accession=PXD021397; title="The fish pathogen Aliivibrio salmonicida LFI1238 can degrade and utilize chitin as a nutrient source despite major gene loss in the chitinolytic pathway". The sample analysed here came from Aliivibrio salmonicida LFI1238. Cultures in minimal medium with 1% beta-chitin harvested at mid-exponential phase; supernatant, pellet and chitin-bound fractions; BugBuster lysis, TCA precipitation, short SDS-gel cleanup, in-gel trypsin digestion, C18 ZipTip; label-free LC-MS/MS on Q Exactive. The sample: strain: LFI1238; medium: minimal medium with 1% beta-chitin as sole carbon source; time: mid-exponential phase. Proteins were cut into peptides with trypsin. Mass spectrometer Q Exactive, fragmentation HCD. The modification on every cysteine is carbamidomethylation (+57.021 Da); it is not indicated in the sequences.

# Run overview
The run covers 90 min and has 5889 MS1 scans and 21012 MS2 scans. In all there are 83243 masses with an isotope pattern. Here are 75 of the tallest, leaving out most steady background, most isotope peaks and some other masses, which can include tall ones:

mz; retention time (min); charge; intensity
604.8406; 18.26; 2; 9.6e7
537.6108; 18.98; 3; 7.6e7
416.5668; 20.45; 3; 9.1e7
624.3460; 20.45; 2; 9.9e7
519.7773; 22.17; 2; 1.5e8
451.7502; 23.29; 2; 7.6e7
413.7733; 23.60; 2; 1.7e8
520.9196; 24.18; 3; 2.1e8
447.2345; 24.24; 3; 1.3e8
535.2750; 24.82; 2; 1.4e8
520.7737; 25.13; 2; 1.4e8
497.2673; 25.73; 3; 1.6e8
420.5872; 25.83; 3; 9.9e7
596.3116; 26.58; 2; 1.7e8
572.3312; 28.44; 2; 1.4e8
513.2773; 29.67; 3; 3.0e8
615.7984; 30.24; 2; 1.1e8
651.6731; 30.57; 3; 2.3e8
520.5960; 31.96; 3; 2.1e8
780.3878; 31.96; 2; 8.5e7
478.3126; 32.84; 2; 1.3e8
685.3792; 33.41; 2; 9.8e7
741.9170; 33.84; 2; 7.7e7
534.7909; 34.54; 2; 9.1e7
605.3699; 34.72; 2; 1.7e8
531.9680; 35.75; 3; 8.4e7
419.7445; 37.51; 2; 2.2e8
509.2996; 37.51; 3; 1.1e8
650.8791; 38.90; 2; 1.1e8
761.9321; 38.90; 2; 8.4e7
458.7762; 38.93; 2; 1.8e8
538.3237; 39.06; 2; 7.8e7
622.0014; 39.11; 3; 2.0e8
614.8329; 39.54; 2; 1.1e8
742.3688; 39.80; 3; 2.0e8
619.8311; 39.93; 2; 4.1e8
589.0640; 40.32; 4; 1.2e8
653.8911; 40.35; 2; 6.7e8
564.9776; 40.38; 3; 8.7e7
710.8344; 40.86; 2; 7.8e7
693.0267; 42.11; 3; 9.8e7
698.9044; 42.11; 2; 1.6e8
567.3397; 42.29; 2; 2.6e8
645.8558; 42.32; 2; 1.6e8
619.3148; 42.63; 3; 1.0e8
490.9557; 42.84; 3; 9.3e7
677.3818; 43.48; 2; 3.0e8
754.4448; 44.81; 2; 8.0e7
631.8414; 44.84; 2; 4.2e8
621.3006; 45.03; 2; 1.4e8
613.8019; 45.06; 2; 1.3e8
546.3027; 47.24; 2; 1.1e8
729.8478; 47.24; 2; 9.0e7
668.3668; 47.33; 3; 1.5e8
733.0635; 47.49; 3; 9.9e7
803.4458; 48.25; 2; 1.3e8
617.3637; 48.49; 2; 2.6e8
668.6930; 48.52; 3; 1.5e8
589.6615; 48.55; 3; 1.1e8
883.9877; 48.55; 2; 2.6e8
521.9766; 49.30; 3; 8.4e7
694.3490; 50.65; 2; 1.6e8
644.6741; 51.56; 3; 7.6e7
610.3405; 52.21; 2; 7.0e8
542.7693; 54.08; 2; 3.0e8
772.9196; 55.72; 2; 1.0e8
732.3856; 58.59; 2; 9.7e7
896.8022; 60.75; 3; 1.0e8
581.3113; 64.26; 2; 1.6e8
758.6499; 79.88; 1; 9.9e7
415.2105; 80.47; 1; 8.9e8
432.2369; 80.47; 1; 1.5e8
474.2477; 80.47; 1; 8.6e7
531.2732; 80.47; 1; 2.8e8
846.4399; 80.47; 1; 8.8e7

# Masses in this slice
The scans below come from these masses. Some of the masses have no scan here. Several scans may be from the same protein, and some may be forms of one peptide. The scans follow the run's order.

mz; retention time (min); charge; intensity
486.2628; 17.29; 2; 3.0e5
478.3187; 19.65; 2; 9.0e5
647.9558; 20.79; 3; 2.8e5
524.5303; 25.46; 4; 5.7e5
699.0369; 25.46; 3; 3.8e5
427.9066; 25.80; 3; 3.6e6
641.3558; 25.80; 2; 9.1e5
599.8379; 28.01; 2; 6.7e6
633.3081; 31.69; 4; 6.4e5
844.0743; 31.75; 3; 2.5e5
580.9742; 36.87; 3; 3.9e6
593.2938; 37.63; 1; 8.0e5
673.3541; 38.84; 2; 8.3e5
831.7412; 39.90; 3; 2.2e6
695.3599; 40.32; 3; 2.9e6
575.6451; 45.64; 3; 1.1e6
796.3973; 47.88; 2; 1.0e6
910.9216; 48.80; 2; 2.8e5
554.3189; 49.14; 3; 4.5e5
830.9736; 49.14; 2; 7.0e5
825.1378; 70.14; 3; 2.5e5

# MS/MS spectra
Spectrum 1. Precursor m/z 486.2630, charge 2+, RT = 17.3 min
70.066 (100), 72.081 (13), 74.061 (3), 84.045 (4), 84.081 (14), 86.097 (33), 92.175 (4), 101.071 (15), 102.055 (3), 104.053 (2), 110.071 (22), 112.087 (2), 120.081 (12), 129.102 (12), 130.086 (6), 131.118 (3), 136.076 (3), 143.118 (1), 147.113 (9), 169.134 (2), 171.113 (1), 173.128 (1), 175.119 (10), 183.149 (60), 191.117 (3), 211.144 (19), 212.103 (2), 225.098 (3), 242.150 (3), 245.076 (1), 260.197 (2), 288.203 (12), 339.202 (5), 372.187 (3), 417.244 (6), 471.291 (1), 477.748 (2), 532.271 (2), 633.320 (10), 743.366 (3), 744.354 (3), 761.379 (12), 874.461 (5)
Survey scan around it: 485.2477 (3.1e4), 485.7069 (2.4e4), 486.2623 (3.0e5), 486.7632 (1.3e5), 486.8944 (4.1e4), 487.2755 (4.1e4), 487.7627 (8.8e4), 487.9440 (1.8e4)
ID: PLQTDELR
Certainty: firm
Peak labels:
70.066,Imm-P
74.061,Imm-T
84.045,Imm-E-H2O
86.097,Imm-L/I
101.071,Imm-Q
102.055,Imm-E
112.087,Imm-R-NH3
175.119,y1
183.149,a2
211.144,b2
242.150,internal LQ
245.076,internal DE
288.203,y2
339.202,b3
372.187,y6-H2O(2+)
417.244,y3
477.748,precursor-NH3(2+)
532.271,y4
633.320,y5
743.366,y6-H2O
744.354,y6-NH3
761.379,y6
874.461,y7

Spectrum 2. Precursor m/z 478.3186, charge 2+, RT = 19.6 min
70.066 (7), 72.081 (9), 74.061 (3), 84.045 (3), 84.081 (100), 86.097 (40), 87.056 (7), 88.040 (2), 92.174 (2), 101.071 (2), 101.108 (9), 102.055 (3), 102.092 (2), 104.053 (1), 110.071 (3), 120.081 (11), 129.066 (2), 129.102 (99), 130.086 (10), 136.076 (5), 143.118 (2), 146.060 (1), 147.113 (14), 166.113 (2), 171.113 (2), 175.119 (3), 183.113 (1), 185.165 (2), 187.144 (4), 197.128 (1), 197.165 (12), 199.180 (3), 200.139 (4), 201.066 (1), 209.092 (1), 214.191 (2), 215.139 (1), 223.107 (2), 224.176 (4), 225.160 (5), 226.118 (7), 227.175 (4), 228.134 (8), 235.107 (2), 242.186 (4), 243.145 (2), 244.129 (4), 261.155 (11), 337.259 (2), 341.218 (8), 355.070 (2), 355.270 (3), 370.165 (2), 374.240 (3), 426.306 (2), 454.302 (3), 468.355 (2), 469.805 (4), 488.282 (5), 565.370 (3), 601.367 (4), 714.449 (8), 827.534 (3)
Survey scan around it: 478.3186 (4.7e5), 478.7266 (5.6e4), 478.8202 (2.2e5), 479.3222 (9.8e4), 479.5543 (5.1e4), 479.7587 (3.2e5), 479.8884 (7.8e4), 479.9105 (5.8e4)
ID: KLLLNINK
Certainty: firm
Peak labels:
84.081,Imm-K-NH3
86.097,Imm-L/I
87.056,Imm-N
101.108,a1
129.102,y1-H2O
130.086,y1-NH3
147.113,y1
214.191,a2
224.176,b2-H2O
225.160,b2-NH3
242.186,b2
243.145,y2-H2O
244.129,y2-NH3
261.155,y2
337.259,b3-H2O
341.218,internal LLN
355.270,b3
374.240,y3
454.302,internal LLLN
468.355,b4
469.805,precursor-NH3(2+)
488.282,y4
565.370,b5-NH3
601.367,y5
714.449,y6
827.534,y7

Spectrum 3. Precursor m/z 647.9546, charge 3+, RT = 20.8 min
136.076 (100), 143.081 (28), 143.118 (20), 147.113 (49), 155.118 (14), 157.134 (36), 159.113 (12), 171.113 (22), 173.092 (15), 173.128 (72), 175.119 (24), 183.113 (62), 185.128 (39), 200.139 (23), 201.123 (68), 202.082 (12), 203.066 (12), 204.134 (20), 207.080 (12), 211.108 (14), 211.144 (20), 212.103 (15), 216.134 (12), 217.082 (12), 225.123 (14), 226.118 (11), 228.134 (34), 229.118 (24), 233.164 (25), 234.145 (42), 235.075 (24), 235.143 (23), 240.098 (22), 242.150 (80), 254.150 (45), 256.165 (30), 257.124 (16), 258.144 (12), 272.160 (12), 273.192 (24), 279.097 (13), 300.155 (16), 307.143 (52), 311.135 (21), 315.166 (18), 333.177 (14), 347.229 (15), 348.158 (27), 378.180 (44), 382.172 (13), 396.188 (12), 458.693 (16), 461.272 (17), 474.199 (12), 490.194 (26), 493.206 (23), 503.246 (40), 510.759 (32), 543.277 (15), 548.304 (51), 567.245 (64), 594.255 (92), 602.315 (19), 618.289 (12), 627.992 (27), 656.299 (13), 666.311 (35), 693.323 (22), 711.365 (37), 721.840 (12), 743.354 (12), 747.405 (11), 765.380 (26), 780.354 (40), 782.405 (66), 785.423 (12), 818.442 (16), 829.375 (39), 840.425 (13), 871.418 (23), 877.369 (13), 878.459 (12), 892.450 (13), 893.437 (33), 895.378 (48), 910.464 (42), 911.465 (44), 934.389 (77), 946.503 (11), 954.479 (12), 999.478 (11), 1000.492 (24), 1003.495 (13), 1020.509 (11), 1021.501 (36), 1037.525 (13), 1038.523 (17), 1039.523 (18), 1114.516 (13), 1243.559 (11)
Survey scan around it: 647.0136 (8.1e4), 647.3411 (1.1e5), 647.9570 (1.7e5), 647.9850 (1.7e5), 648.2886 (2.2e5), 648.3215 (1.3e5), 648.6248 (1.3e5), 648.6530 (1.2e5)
ID: GGSDKPNYDIDSVTDACK
Certainty: firm
Peak labels:
136.076,Imm-Y
147.113,y1
202.082,b3
307.143,y2
378.180,y3
382.172,y7-NH3(2+)
458.693,b9-H2O(2+)
490.194,internal PNYD
493.206,y4
594.255,y5
656.299,b7
693.323,y6
780.354,y7
877.369,y8-H2O
895.378,y8
934.389,b9
Likely interfering peptide: AALQQAYSNISK (2+), giving b2 143.081, y2 234.145, b3 256.165, y3 347.229, y4 461.272, y5 548.304, y6 711.365, y7 782.405, y8 910.464, y9 1038.523

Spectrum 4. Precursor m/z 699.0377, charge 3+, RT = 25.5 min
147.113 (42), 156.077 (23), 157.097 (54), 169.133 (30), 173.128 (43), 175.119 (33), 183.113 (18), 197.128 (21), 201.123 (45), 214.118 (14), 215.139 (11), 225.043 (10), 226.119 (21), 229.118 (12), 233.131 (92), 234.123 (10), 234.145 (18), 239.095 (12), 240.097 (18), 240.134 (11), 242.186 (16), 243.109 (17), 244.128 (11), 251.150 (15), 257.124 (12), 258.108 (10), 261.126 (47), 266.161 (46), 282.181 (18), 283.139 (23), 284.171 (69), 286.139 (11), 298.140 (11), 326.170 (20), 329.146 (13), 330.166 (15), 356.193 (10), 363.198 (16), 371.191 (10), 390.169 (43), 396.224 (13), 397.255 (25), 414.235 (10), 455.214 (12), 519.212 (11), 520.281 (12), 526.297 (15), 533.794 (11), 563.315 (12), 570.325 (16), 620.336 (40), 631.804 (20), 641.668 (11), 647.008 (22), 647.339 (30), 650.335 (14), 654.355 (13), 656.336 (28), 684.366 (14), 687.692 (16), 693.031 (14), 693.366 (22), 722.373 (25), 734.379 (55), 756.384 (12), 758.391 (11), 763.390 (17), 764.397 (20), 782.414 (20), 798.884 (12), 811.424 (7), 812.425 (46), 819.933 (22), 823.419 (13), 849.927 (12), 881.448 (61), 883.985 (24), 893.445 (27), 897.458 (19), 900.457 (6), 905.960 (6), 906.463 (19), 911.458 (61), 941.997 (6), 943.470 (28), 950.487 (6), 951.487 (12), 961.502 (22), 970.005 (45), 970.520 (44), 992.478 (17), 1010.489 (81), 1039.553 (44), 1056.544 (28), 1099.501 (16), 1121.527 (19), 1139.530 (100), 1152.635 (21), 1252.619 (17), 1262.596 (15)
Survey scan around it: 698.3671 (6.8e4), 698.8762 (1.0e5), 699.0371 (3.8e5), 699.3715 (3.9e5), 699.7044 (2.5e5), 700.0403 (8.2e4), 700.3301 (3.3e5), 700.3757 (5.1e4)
ID: GVGDKLNQMLKEQQELHK
Certainty: firm
Peak labels:
147.113,y1
157.097,b2
214.118,b3
266.161,y2-H2O
284.171,y2
329.146,b4
356.193,internal LNQ
371.191,internal QEL
397.255,y3
414.235,internal GDKL
520.281,y8(2+)
526.297,y4
570.325,b6
647.008,y16(3+)
647.339,y16(3+) M+1
654.355,y5
684.366,b7
693.031,precursor-H2O(3+)
693.366,precursor-NH3(3+)
763.390,y12(2+)
764.397,y6-H2O
782.414,y6
811.424,y13-NH3(2+)
812.425,b8
819.933,y13(2+)
849.927,b15(2+)
883.985,y14(2+)
893.445,y7-H2O
897.458,b16-H2O(2+)
906.463,b16(2+)
911.458,y7
943.470,b9
961.502,y16-NH3(2+)
970.005,y16(2+)
1039.553,y8
1056.544,b10
1152.635,y9

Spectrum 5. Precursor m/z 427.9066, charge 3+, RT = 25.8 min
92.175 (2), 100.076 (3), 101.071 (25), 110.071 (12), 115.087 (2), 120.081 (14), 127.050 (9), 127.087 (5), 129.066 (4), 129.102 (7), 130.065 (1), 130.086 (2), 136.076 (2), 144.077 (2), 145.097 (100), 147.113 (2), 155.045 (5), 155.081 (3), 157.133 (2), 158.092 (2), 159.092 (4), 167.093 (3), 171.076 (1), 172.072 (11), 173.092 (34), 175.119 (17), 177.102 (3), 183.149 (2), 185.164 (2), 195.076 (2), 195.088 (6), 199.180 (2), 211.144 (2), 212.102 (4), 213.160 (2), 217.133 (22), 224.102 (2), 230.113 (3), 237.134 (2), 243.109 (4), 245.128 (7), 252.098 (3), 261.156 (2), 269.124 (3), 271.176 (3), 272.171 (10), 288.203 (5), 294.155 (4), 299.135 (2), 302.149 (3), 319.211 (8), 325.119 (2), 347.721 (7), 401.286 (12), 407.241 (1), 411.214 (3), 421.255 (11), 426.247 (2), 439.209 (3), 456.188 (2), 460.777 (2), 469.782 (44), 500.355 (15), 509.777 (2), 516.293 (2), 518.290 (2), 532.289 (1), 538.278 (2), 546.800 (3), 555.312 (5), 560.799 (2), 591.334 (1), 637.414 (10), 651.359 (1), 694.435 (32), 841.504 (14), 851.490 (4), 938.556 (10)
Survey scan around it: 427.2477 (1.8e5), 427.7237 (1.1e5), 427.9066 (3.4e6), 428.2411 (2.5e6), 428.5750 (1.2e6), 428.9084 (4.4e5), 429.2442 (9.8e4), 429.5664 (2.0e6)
ID: TAGNPFGHVILR
Certainty: firm
Peak labels:
101.071,internal AG-CO
110.071,Imm-H
120.081,Imm-F
129.066,internal AG
144.077,internal GN-CO
145.097,a2
155.081,b2-H2O
158.092,y1-NH3
167.093,internal GH-CO
172.072,internal GN
173.092,b2
175.119,y1
185.164,internal VI-CO
195.088,internal GH
212.102,b3-H2O
213.160,internal VI
217.133,internal PF-CO
230.113,b3
237.134,internal HV
243.109,internal AGN
245.128,internal PF
269.124,internal GNP
271.176,y2-NH3
288.203,y2
294.155,internal GHV
302.149,internal PFG
319.211,y5(2+)
347.721,y6(2+)
401.286,y3
407.241,internal GHVI
421.255,y7(2+)
439.209,internal PFGH
469.782,y8(2+)
500.355,y4
518.290,y9-NH3(2+)
538.278,internal PFGHV
546.800,y10-NH3(2+)
555.312,y10(2+)
637.414,y5
651.359,internal PFGHVI
694.435,y6
841.504,y7
938.556,y8

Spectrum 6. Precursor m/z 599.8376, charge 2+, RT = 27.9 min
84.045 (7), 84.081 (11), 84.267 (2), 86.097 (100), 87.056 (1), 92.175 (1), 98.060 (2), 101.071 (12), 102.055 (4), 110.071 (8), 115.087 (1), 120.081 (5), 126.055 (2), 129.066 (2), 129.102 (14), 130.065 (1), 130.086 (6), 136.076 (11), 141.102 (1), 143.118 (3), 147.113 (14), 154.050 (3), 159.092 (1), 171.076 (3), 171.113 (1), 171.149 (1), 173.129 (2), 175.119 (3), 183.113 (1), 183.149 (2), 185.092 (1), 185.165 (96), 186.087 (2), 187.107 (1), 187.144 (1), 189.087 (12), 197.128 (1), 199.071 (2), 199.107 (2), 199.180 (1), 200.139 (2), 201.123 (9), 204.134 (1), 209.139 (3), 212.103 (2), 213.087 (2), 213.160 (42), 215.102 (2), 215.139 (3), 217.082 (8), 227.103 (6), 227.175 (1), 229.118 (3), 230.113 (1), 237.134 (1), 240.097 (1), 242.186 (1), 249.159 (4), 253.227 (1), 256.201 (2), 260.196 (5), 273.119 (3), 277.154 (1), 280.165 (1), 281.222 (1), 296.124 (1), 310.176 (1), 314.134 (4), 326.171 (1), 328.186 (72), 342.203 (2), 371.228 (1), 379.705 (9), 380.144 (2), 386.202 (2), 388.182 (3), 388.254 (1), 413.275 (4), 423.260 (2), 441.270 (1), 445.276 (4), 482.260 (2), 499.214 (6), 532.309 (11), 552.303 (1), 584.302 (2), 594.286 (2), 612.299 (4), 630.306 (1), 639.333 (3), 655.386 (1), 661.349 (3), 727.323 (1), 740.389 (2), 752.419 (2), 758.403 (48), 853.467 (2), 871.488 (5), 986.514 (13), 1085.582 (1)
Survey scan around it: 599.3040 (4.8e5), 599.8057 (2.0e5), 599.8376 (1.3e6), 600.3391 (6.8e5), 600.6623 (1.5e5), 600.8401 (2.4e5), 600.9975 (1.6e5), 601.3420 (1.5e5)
ID: LVDLPESGQLK
Certainty: firm
Peak labels:
84.045,Imm-E-H2O
84.081,Imm-K-NH3
86.097,Imm-L/I
101.071,Imm-Q
102.055,Imm-E
129.102,y1-H2O
130.086,y1-NH3
147.113,y1
185.165,a2
186.087,internal GQ
187.107,internal VD-CO
199.107,internal PE-CO
201.123,internal DL-CO
213.160,b2
215.102,internal VD
227.103,internal PE
229.118,internal DL
242.186,y2-H2O
260.196,y2
273.119,internal SGQ
296.124,internal PES-H2O
310.176,b3-H2O
314.134,internal PES
326.171,internal DLP
328.186,b3
371.228,y3-NH3
379.705,y7(2+)
386.202,internal SGQL
388.254,y3
413.275,a4
423.260,b4-H2O
441.270,b4
445.276,y4
499.214,internal PESGQ
532.309,y5
612.299,internal PESGQL
661.349,y6
740.389,y7-H2O
758.403,y7
871.488,y8
986.514,y9
1085.582,y10
Likely interfering peptide: SEQTLSEYLK (2+), giving b2 217.082, y4 552.303, y5 639.333, y6 752.419, y7 853.467

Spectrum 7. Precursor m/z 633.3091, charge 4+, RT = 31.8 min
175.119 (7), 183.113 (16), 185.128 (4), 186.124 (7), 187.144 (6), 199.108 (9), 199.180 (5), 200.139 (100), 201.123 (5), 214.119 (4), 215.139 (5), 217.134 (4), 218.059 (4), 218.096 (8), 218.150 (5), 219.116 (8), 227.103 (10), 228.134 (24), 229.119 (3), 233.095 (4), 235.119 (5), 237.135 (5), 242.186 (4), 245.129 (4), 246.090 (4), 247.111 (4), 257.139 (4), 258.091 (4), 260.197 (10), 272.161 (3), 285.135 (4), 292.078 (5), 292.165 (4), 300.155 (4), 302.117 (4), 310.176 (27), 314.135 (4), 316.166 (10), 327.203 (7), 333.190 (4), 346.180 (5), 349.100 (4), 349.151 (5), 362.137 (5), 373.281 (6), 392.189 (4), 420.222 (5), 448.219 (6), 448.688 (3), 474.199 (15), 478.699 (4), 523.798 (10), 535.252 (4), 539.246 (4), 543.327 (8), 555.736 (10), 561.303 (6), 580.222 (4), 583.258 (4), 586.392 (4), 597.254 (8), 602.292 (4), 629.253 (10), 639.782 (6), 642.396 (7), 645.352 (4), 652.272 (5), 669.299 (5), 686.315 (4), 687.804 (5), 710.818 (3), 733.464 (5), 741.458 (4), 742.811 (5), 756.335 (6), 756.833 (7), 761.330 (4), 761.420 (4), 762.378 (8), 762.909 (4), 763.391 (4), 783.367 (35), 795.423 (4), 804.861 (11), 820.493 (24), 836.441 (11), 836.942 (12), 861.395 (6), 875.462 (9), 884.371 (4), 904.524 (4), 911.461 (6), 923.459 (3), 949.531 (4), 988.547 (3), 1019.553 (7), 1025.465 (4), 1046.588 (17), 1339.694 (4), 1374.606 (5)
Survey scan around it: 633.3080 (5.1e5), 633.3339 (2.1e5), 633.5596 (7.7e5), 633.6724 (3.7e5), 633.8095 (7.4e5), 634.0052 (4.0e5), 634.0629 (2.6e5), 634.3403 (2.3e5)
ID: NIVDGDHRM(ox)EPGM(ox)PESFNVLLK
Certainty: good
Peak labels:
187.144,y3(2+)
200.139,a2
228.134,b2
242.186,y2-H2O
260.197,y2
302.117,internal PGM(ox)
310.176,b3-NH3
314.135,internal PES
327.203,b3
349.151,internal SFN
373.281,y3
448.219,internal SFNV
523.798,y9(2+)
583.258,b10-H2O(2+)
586.392,y5
597.254,b6-NH3
669.299,b12(2+)
733.464,y6
742.811,b13(2+)
820.493,y7
949.531,y8
1046.588,y9

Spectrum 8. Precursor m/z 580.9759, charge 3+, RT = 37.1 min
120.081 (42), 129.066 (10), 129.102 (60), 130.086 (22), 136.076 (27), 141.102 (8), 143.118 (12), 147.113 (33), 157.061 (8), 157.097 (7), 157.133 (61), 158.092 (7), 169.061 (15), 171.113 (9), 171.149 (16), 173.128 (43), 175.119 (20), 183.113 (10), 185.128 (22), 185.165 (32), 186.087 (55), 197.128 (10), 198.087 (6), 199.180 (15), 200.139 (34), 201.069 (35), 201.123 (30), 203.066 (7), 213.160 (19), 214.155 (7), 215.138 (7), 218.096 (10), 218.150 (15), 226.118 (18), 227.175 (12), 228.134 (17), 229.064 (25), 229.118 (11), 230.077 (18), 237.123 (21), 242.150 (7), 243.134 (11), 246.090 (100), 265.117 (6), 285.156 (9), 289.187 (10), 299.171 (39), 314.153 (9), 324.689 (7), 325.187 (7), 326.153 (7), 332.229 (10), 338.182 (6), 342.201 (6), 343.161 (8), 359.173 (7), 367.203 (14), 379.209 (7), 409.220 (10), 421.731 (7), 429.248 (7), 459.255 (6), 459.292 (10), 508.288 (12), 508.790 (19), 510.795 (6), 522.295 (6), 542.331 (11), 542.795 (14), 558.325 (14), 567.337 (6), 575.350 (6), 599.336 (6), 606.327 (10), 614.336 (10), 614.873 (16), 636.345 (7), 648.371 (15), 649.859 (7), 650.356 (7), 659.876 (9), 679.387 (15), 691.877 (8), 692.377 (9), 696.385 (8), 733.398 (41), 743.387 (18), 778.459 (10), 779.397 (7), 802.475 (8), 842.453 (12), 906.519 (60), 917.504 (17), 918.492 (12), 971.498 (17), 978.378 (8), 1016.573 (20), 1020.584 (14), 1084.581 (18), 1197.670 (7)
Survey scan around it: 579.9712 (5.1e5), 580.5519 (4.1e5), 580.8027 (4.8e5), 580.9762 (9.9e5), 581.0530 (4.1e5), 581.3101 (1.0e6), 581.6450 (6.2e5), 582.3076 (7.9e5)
ID: MNIGQILEVHM(ox)GLAAK
Certainty: firm
Peak labels:
129.102,y1-H2O
130.086,y1-NH3
147.113,y1
200.139,y2-H2O
201.123,y2-NH3
218.096,a2
218.150,y2
229.064,b2-NH3
242.150,internal GLA
246.090,b2
285.156,internal NIG
289.187,y3
299.171,internal IGQ
342.201,internal LEV
359.173,b3
421.731,y8(2+)
459.292,y5
510.795,y10-CH4SO(2+)
542.331,y6-CH4SO
542.795,y10(2+)
567.337,y11-CH4SO(2+)
599.336,y11(2+)
606.327,y6
659.876,y13-CH4SO(2+)
679.387,y7-CH4SO
691.877,y13(2+)
692.377,y13(2+) M+1
743.387,y7
778.459,y8-CH4SO
842.453,y8
971.498,y9
1020.584,y10-CH4SO
1084.581,y10
1197.670,y11
Likely interfering peptide: TYGVDLAVGQPQVAYR (3+), giving y1 175.119, b2 265.117, y2 338.182, y3 409.220, y4 508.288, y5 636.345, y6 733.398

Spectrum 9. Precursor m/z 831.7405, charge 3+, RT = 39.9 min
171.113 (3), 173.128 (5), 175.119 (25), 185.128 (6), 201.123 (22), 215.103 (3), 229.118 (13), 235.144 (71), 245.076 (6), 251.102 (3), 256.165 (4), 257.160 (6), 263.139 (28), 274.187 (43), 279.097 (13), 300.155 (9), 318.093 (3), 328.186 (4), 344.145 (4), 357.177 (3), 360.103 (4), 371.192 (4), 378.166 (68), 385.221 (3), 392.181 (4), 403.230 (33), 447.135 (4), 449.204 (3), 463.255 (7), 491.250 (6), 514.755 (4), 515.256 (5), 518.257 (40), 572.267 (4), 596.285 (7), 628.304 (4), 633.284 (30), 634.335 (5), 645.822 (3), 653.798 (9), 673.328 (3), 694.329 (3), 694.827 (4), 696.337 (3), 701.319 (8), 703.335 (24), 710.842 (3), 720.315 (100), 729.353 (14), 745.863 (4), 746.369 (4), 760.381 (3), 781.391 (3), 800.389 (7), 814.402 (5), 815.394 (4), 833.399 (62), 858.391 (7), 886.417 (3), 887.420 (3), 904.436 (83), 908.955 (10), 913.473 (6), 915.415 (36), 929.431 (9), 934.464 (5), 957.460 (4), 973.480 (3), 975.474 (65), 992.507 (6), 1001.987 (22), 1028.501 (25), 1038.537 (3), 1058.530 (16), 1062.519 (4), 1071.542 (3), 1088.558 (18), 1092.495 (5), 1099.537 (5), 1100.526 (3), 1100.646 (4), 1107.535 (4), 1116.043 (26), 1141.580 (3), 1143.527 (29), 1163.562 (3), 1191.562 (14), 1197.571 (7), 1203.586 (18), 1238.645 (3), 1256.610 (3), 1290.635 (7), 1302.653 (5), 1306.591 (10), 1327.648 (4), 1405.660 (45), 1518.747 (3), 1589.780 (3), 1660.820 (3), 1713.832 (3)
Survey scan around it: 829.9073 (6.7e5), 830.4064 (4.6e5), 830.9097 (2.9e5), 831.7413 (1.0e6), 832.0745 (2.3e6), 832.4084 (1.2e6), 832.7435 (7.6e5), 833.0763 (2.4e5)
ID: VYDLGETRQEVDIAALSDDEVR
Certainty: firm
Peak labels:
171.113,internal LG
173.128,internal LS-CO
175.119,y1
185.128,internal IA
201.123,internal LS
215.103,internal VD
229.118,internal DL
235.144,a2
245.076,internal DE
251.102,internal YD-CO
256.165,internal IAA
257.160,y2-NH3
263.139,b2
274.187,y2
279.097,internal YD
300.155,internal LGE
318.093,internal SDD
328.186,internal VDI
344.145,internal EVD
357.177,internal QEV
360.103,internal DDE
371.192,internal DIAA
378.166,b3
385.221,y3-H2O
392.181,internal YDL
403.230,y3
447.135,internal SDDE
449.204,internal YDLG
463.255,a4
491.250,b4
515.256,internal ETRQ
518.257,y4
596.285,b10(2+)
633.284,y5
645.822,b11(2+)
694.329,b12-H2O(2+)
694.827,b12-H2O(2+) M+1
703.335,b12(2+)
720.315,y6
815.394,y7-H2O
833.399,y7
904.436,y8
908.955,y16(2+)
934.464,b8
957.460,y9-H2O
973.480,y17(2+)
975.474,y9
1001.987,y18(2+)
1058.530,y19(2+)
1062.519,b9
1088.558,y10
1107.535,y20-NH3(2+)
1116.043,y20(2+)
1163.562,a10
1191.562,b10
1197.571,y21(2+)
1203.586,y11
1290.635,b11
1302.653,y12
1405.660,b12
1518.747,b13
1589.780,b14
1660.820,b15

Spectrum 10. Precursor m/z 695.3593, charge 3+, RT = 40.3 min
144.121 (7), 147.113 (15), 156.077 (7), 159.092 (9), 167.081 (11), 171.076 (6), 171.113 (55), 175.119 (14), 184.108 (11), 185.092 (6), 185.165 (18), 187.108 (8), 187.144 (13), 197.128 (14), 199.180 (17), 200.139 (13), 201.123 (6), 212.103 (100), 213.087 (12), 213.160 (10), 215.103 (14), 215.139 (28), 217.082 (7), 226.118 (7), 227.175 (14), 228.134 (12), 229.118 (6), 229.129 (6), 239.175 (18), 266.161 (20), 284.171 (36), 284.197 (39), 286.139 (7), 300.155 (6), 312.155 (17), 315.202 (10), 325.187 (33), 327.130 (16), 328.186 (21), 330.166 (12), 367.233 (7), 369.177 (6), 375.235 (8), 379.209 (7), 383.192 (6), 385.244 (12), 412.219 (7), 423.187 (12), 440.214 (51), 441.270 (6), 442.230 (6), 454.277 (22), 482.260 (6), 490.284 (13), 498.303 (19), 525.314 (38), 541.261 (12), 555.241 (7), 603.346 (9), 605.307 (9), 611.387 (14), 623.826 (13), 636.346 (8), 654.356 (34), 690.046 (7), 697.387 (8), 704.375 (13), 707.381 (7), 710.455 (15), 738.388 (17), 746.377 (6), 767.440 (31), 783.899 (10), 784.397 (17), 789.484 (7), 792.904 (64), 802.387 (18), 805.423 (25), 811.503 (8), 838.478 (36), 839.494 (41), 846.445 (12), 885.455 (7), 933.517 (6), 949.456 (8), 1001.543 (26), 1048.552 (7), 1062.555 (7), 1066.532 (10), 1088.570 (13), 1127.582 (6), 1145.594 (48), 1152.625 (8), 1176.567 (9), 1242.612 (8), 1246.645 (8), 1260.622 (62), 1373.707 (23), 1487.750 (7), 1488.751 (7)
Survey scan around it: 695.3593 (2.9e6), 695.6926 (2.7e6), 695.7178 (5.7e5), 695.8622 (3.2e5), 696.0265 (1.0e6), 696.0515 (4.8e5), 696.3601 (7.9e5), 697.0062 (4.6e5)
ID: GLITDPNLDGSYALEAGLHK
Certainty: firm
Peak labels:
147.113,y1
171.113,b2
266.161,y2-H2O
284.171,y2
284.197,b3
286.139,internal LDG
312.155,internal ITD-H2O
325.187,internal PNL
327.130,internal DPN
330.166,internal ITD
367.233,b4-H2O
379.209,internal AGLH
385.244,b4
440.214,internal DPNL
454.277,y4
482.260,b5-H2O
525.314,y5
636.346,y6-H2O
654.356,y6
767.440,y7
783.899,y15-H2O(2+)
784.397,y15-NH3(2+)
792.904,y15(2+)
838.478,y8
1001.543,y9
1088.570,y10
1127.582,y11-H2O
1145.594,y11
1242.612,y12-H2O
1260.622,y12
1373.707,y13
1487.750,y14
1488.751,y14 M+1
Likely interfering peptide: QKEQFSDGVGYGWIDSLR (3+), giving y1 175.119, y3 375.235, y5 603.346, y7 846.445, y9 1066.532

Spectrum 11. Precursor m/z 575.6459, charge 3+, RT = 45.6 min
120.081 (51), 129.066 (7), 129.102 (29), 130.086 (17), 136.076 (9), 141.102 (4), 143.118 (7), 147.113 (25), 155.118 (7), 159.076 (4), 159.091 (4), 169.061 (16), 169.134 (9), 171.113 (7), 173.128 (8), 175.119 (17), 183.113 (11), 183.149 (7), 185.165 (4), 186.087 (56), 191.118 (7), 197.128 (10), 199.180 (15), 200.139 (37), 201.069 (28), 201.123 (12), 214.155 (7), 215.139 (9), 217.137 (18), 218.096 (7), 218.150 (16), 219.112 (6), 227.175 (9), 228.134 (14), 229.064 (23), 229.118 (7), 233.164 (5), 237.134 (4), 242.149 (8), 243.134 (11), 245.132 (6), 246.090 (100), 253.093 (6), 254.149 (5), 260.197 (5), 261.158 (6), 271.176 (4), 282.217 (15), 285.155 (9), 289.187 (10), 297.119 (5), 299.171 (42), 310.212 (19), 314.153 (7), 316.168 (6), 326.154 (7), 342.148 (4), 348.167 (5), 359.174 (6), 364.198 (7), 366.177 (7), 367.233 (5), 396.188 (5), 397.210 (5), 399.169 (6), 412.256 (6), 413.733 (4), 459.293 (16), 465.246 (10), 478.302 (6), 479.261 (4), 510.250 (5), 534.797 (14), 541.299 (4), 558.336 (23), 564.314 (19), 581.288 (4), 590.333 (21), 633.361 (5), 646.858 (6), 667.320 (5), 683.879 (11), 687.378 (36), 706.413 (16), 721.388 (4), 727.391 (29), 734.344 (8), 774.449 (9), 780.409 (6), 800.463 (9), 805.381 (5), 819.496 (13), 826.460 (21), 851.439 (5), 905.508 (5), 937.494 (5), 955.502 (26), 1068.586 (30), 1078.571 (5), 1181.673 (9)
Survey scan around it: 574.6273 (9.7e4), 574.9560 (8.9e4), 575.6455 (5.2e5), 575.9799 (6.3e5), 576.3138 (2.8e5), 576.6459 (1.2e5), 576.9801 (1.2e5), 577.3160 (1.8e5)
Relative to scan 8, this peptide measures about 15.99 Da lighter. Recurring here: scan 8's b2, b3, y1, y2, y3 and y5. Shifted by that mass, divided by the ion's charge: that scan's y6 to 590.333, y7 to 727.391, y8 to 826.460, y8(2+) to 413.733, y9 to 955.502.
ID: MNIGQILEVHMGLAAK
Certainty: firm
Peak labels:
129.102,y1-H2O
130.086,y1-NH3
147.113,y1
200.139,y2-H2O
201.123,y2-NH3
218.096,a2
218.150,y2
229.064,b2-NH3
242.149,internal GLA
246.090,b2
271.176,y3-H2O
285.155,internal NIG
289.187,y3
299.171,internal IGQ
342.148,b3-NH3
348.167,internal EVH-H2O
359.174,b3
364.198,y7(2+)
366.177,internal EVH
399.169,b4-NH3
412.256,internal IGQI
413.733,y8(2+)
459.293,y5
479.261,internal LEVH
534.797,y10(2+)
590.333,y6
646.858,y12-NH3(2+)
683.879,y13(2+)
727.391,y7
826.460,y8
937.494,y9-H2O
955.502,y9
1068.586,y10
1181.673,y11

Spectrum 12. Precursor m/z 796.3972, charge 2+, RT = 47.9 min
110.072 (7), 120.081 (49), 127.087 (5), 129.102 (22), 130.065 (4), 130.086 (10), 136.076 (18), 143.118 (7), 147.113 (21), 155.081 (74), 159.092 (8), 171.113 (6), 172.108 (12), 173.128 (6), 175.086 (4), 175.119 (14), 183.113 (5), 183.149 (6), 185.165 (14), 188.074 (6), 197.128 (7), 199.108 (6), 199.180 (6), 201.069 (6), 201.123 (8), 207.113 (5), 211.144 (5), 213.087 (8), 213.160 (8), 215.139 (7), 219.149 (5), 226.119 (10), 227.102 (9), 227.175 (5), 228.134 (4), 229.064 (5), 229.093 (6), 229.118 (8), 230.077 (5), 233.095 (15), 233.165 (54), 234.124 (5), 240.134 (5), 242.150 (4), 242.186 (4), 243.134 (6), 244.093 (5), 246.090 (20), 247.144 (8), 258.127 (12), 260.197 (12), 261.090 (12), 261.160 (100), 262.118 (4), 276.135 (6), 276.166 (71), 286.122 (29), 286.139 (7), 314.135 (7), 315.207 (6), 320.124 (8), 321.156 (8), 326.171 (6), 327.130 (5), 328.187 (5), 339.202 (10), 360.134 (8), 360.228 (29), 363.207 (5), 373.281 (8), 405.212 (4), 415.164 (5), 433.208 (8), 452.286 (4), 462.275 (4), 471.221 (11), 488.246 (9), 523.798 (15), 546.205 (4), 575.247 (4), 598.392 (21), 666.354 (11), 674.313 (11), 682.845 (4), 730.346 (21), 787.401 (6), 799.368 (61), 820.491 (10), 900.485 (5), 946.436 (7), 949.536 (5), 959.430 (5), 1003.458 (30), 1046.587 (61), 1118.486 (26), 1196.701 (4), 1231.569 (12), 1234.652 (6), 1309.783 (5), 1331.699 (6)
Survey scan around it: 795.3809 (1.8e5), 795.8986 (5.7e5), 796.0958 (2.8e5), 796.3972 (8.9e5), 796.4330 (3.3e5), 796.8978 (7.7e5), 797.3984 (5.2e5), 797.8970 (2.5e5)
Against scan 7, this peptide measures about 938.43 Da lighter. The peaks in common include scan 7's y2, y3, y7, y8, y9 and y9(2+).
ID: MEPGMPESFNVLLK
Certainty: firm
Peak labels:
120.081,Imm-F
129.102,y1-H2O
130.086,y1-NH3
147.113,y1
233.095,a2
242.186,y2-H2O
260.197,y2
261.090,b2
373.281,y3
415.164,b4
523.798,y9(2+)
546.205,b5
666.354,y12(2+)
820.491,y7
949.536,y8
1046.587,y9
1234.652,y11
1331.699,y12

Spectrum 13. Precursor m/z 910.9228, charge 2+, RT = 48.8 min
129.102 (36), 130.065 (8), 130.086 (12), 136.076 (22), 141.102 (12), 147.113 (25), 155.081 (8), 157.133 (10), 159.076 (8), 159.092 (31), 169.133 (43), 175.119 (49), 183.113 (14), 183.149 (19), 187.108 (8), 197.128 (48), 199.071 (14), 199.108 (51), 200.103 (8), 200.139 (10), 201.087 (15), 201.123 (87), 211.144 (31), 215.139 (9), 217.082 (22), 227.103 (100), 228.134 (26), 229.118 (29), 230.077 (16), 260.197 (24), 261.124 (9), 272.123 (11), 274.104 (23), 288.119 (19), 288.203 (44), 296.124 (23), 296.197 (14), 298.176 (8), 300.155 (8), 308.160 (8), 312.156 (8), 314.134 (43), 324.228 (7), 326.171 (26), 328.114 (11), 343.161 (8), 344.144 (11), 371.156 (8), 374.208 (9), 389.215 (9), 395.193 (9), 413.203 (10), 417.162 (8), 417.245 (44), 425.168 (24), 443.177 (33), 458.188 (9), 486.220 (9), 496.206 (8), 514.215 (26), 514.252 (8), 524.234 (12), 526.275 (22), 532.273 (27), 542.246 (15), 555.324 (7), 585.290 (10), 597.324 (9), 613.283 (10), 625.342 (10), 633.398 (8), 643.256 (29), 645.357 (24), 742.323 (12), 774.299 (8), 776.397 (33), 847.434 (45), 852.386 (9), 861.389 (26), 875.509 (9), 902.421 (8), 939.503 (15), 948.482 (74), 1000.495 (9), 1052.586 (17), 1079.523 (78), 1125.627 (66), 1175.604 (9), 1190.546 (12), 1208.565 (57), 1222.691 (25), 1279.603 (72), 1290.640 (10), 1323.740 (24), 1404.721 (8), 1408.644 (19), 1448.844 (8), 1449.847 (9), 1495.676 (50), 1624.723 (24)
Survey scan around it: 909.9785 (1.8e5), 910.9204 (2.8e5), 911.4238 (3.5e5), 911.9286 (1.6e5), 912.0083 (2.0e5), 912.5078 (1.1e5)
ID: VPESEAEMTAMIDELR
Certainty: firm
Peak labels:
169.133,a2
175.119,y1
197.128,b2
199.071,internal ES-H2O
199.108,internal PE-CO
201.087,internal EA
201.123,internal ID-CO
217.082,internal ES
227.103,internal PE
229.118,internal ID
288.119,internal SEA
288.203,y2
296.124,internal PES-H2O
298.176,a3
308.160,b3-H2O
314.134,internal PES
326.171,b3
395.193,b4-H2O
413.203,b4
417.162,internal ESEA
417.245,y3
443.177,internal PESE
514.215,internal PESEA
514.252,a5
524.234,b5-H2O
532.273,y4
542.246,b5
585.290,a6
613.283,b6
643.256,internal PESEAE
645.357,y5
742.323,b7
776.397,y6
847.434,y7
852.386,y15-H2O(2+)
861.389,y15(2+)
948.482,y8
1079.523,y9
1190.546,y10-H2O
1208.565,y10
1279.603,y11
1408.644,y12
1495.676,y13
1624.723,y14

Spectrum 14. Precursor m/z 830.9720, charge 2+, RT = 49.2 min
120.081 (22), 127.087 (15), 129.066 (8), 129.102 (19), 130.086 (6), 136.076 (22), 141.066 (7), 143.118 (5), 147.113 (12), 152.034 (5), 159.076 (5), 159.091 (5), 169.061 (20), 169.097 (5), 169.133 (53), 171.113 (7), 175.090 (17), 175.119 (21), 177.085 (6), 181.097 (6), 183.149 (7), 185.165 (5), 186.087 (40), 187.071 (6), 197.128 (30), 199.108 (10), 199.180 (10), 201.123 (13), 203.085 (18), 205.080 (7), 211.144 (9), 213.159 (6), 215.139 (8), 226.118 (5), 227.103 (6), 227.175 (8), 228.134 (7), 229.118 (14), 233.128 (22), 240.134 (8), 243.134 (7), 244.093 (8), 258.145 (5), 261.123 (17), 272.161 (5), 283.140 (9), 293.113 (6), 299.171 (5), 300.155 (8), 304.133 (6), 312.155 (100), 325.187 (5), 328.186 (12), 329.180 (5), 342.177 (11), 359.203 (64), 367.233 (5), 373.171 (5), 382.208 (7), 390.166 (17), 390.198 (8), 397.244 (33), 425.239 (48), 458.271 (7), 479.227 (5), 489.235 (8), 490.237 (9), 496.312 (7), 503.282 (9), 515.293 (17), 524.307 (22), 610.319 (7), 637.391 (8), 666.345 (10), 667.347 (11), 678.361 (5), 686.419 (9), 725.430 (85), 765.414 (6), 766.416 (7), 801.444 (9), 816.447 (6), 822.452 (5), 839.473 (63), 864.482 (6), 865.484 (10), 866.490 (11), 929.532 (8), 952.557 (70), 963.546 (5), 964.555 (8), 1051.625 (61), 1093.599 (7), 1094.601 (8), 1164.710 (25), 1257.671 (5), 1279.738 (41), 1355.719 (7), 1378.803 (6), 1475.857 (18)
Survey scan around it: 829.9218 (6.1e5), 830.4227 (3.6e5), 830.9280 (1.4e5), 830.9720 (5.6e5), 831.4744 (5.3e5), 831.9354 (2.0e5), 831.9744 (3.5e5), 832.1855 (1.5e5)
ID: GQPVDIVLNPLGVPSR
Certainty: firm
Peak labels:
169.061,b2-NH3
175.119,y1
186.087,b2
283.140,b3
312.155,internal PVD
325.187,internal QPV
328.186,internal VDI
342.177,y3-NH3
359.203,y3
367.233,internal PLGV
382.208,b4
425.239,internal PVDI
458.271,y4
479.227,b5-H2O
515.293,y5
524.307,internal PVDIV
610.319,b6
637.391,internal PVDIVL
725.430,y7
822.452,precursor-NH3(2+)
839.473,y8
952.557,y9
1051.625,y10
1164.710,y11
1279.738,y12
1378.803,y13
1475.857,y14

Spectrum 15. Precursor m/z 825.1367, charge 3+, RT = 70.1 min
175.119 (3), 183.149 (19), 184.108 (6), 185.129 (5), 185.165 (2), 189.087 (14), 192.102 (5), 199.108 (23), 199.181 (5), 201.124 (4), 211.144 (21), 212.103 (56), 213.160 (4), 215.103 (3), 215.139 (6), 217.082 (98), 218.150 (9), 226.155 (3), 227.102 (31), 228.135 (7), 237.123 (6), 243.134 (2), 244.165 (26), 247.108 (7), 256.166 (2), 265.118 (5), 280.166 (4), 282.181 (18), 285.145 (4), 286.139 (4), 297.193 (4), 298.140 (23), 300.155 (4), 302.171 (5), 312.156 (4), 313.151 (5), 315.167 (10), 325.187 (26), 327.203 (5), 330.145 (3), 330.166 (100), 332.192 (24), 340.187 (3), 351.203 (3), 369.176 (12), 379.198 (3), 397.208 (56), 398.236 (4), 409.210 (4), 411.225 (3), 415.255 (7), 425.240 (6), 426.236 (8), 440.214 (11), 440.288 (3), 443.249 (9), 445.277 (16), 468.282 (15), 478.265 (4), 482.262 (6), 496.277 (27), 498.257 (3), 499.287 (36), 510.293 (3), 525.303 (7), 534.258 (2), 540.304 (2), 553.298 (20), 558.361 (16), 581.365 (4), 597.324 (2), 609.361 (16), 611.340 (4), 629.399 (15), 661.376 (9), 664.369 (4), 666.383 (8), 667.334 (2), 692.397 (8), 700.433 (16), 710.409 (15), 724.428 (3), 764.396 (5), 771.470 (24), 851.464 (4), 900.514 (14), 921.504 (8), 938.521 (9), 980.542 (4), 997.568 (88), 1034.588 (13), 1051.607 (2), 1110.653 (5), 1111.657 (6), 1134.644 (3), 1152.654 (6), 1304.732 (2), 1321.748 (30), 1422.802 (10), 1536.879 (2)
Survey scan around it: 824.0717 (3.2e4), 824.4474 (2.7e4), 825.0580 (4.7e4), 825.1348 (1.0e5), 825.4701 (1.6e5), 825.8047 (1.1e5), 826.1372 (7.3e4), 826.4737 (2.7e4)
ID: SELLPLADVITPNLPEAAALINAK
Certainty: firm
Peak labels:
183.149,internal LP-CO
184.108,internal PN-CO
185.129,internal LA
185.165,internal VI-CO
189.087,a2
199.108,internal TP
201.124,y2-NH3
211.144,internal LP
212.103,internal PN
213.160,internal VI
215.103,internal DV
215.139,internal IT
217.082,b2
218.150,y2
227.102,internal PE
228.135,internal NL
243.134,internal EL
256.166,internal AAL
282.181,internal PLA
286.139,internal ADV
298.140,internal PEA
300.155,internal LAD
302.171,a3
312.156,b3-H2O
313.151,internal TPN
315.167,y3-NH3
325.187,internal PNL
327.203,internal AAAL
330.166,b3
332.192,y3
340.187,internal LPE
369.176,internal PEAA
397.208,internal PLAD
411.225,internal LPEA
415.255,a4
425.240,b4-H2O
426.236,internal ITPN
440.214,internal PEAAA
443.249,b4
445.277,y4
496.277,internal PLADV
499.287,y10(2+)
540.304,b5
553.298,internal PEAAAL
558.361,y5
609.361,internal PLADVI
629.399,y6
661.376,y13(2+)
700.433,y7
724.428,b7
771.470,y8
900.514,y9
938.521,b9
980.542,y10-NH3
997.568,y10
1051.607,b10
1110.653,y11
1111.657,y11 M+1
1134.644,b11-H2O
1152.654,b11
1304.732,y13-NH3
1321.748,y13
1422.802,y14

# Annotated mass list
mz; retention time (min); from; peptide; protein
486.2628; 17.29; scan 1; PLQTDELR; aroH
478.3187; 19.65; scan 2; KLLLNINK; aroH
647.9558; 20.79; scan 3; GGSDKPNYDIDSVTDACK; aroH
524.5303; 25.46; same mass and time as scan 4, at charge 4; GVGDKLNQMLKEQQELHK; rpoB
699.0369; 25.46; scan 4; GVGDKLNQMLKEQQELHK; rpoB
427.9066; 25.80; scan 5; TAGNPFGHVILR; aroH
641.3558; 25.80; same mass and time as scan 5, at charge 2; TAGNPFGHVILR; aroH
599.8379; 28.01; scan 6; LVDLPESGQLK; rpoB
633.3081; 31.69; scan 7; NIVDGDHRM(ox)EPGM(ox)PESFNVLLK; rpoB
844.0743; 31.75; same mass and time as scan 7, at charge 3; NIVDGDHRM(ox)EPGM(ox)PESFNVLLK; rpoB
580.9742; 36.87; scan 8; MNIGQILEVHM(ox)GLAAK; rpoB
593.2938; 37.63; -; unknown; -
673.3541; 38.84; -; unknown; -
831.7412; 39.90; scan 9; VYDLGETRQEVDIAALSDDEVR; rpoB
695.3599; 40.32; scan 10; GLITDPNLDGSYALEAGLHK; aroH
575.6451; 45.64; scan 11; MNIGQILEVHMGLAAK; rpoB
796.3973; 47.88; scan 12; MEPGMPESFNVLLK; rpoB
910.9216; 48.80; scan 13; VPESEAEMTAMIDELR; thiD
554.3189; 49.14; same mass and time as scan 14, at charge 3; GQPVDIVLNPLGVPSR; rpoB
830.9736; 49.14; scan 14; GQPVDIVLNPLGVPSR; rpoB
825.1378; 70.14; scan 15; SELLPLADVITPNLPEAAALINAK; thiD

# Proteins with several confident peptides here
- Scans 1, 2, 3, 5 and 10: 5 peptides of Phospho-2-dehydro-3-deoxyheptonate aldolase (aroH, B6EN02). These scans cover residues 2-9, 106-125, 128-135 and 223-252 of its 350 residues.
- Scans 4, 6, 7, 8, 9, 11, 12 and 14: 7 peptides of DNA-directed RNA polymerase subunit beta (rpoB, B6ENR3). These scans cover residues 1091-1140, 1148-1169, 1200-1210 and 1306-1327 of its 1342 residues.
- Scans 13 and 15: 2 peptides of hydroxymethylpyrimidine kinase (thiD, B6ERA9). These scans cover residues 141-180 of its 284 residues.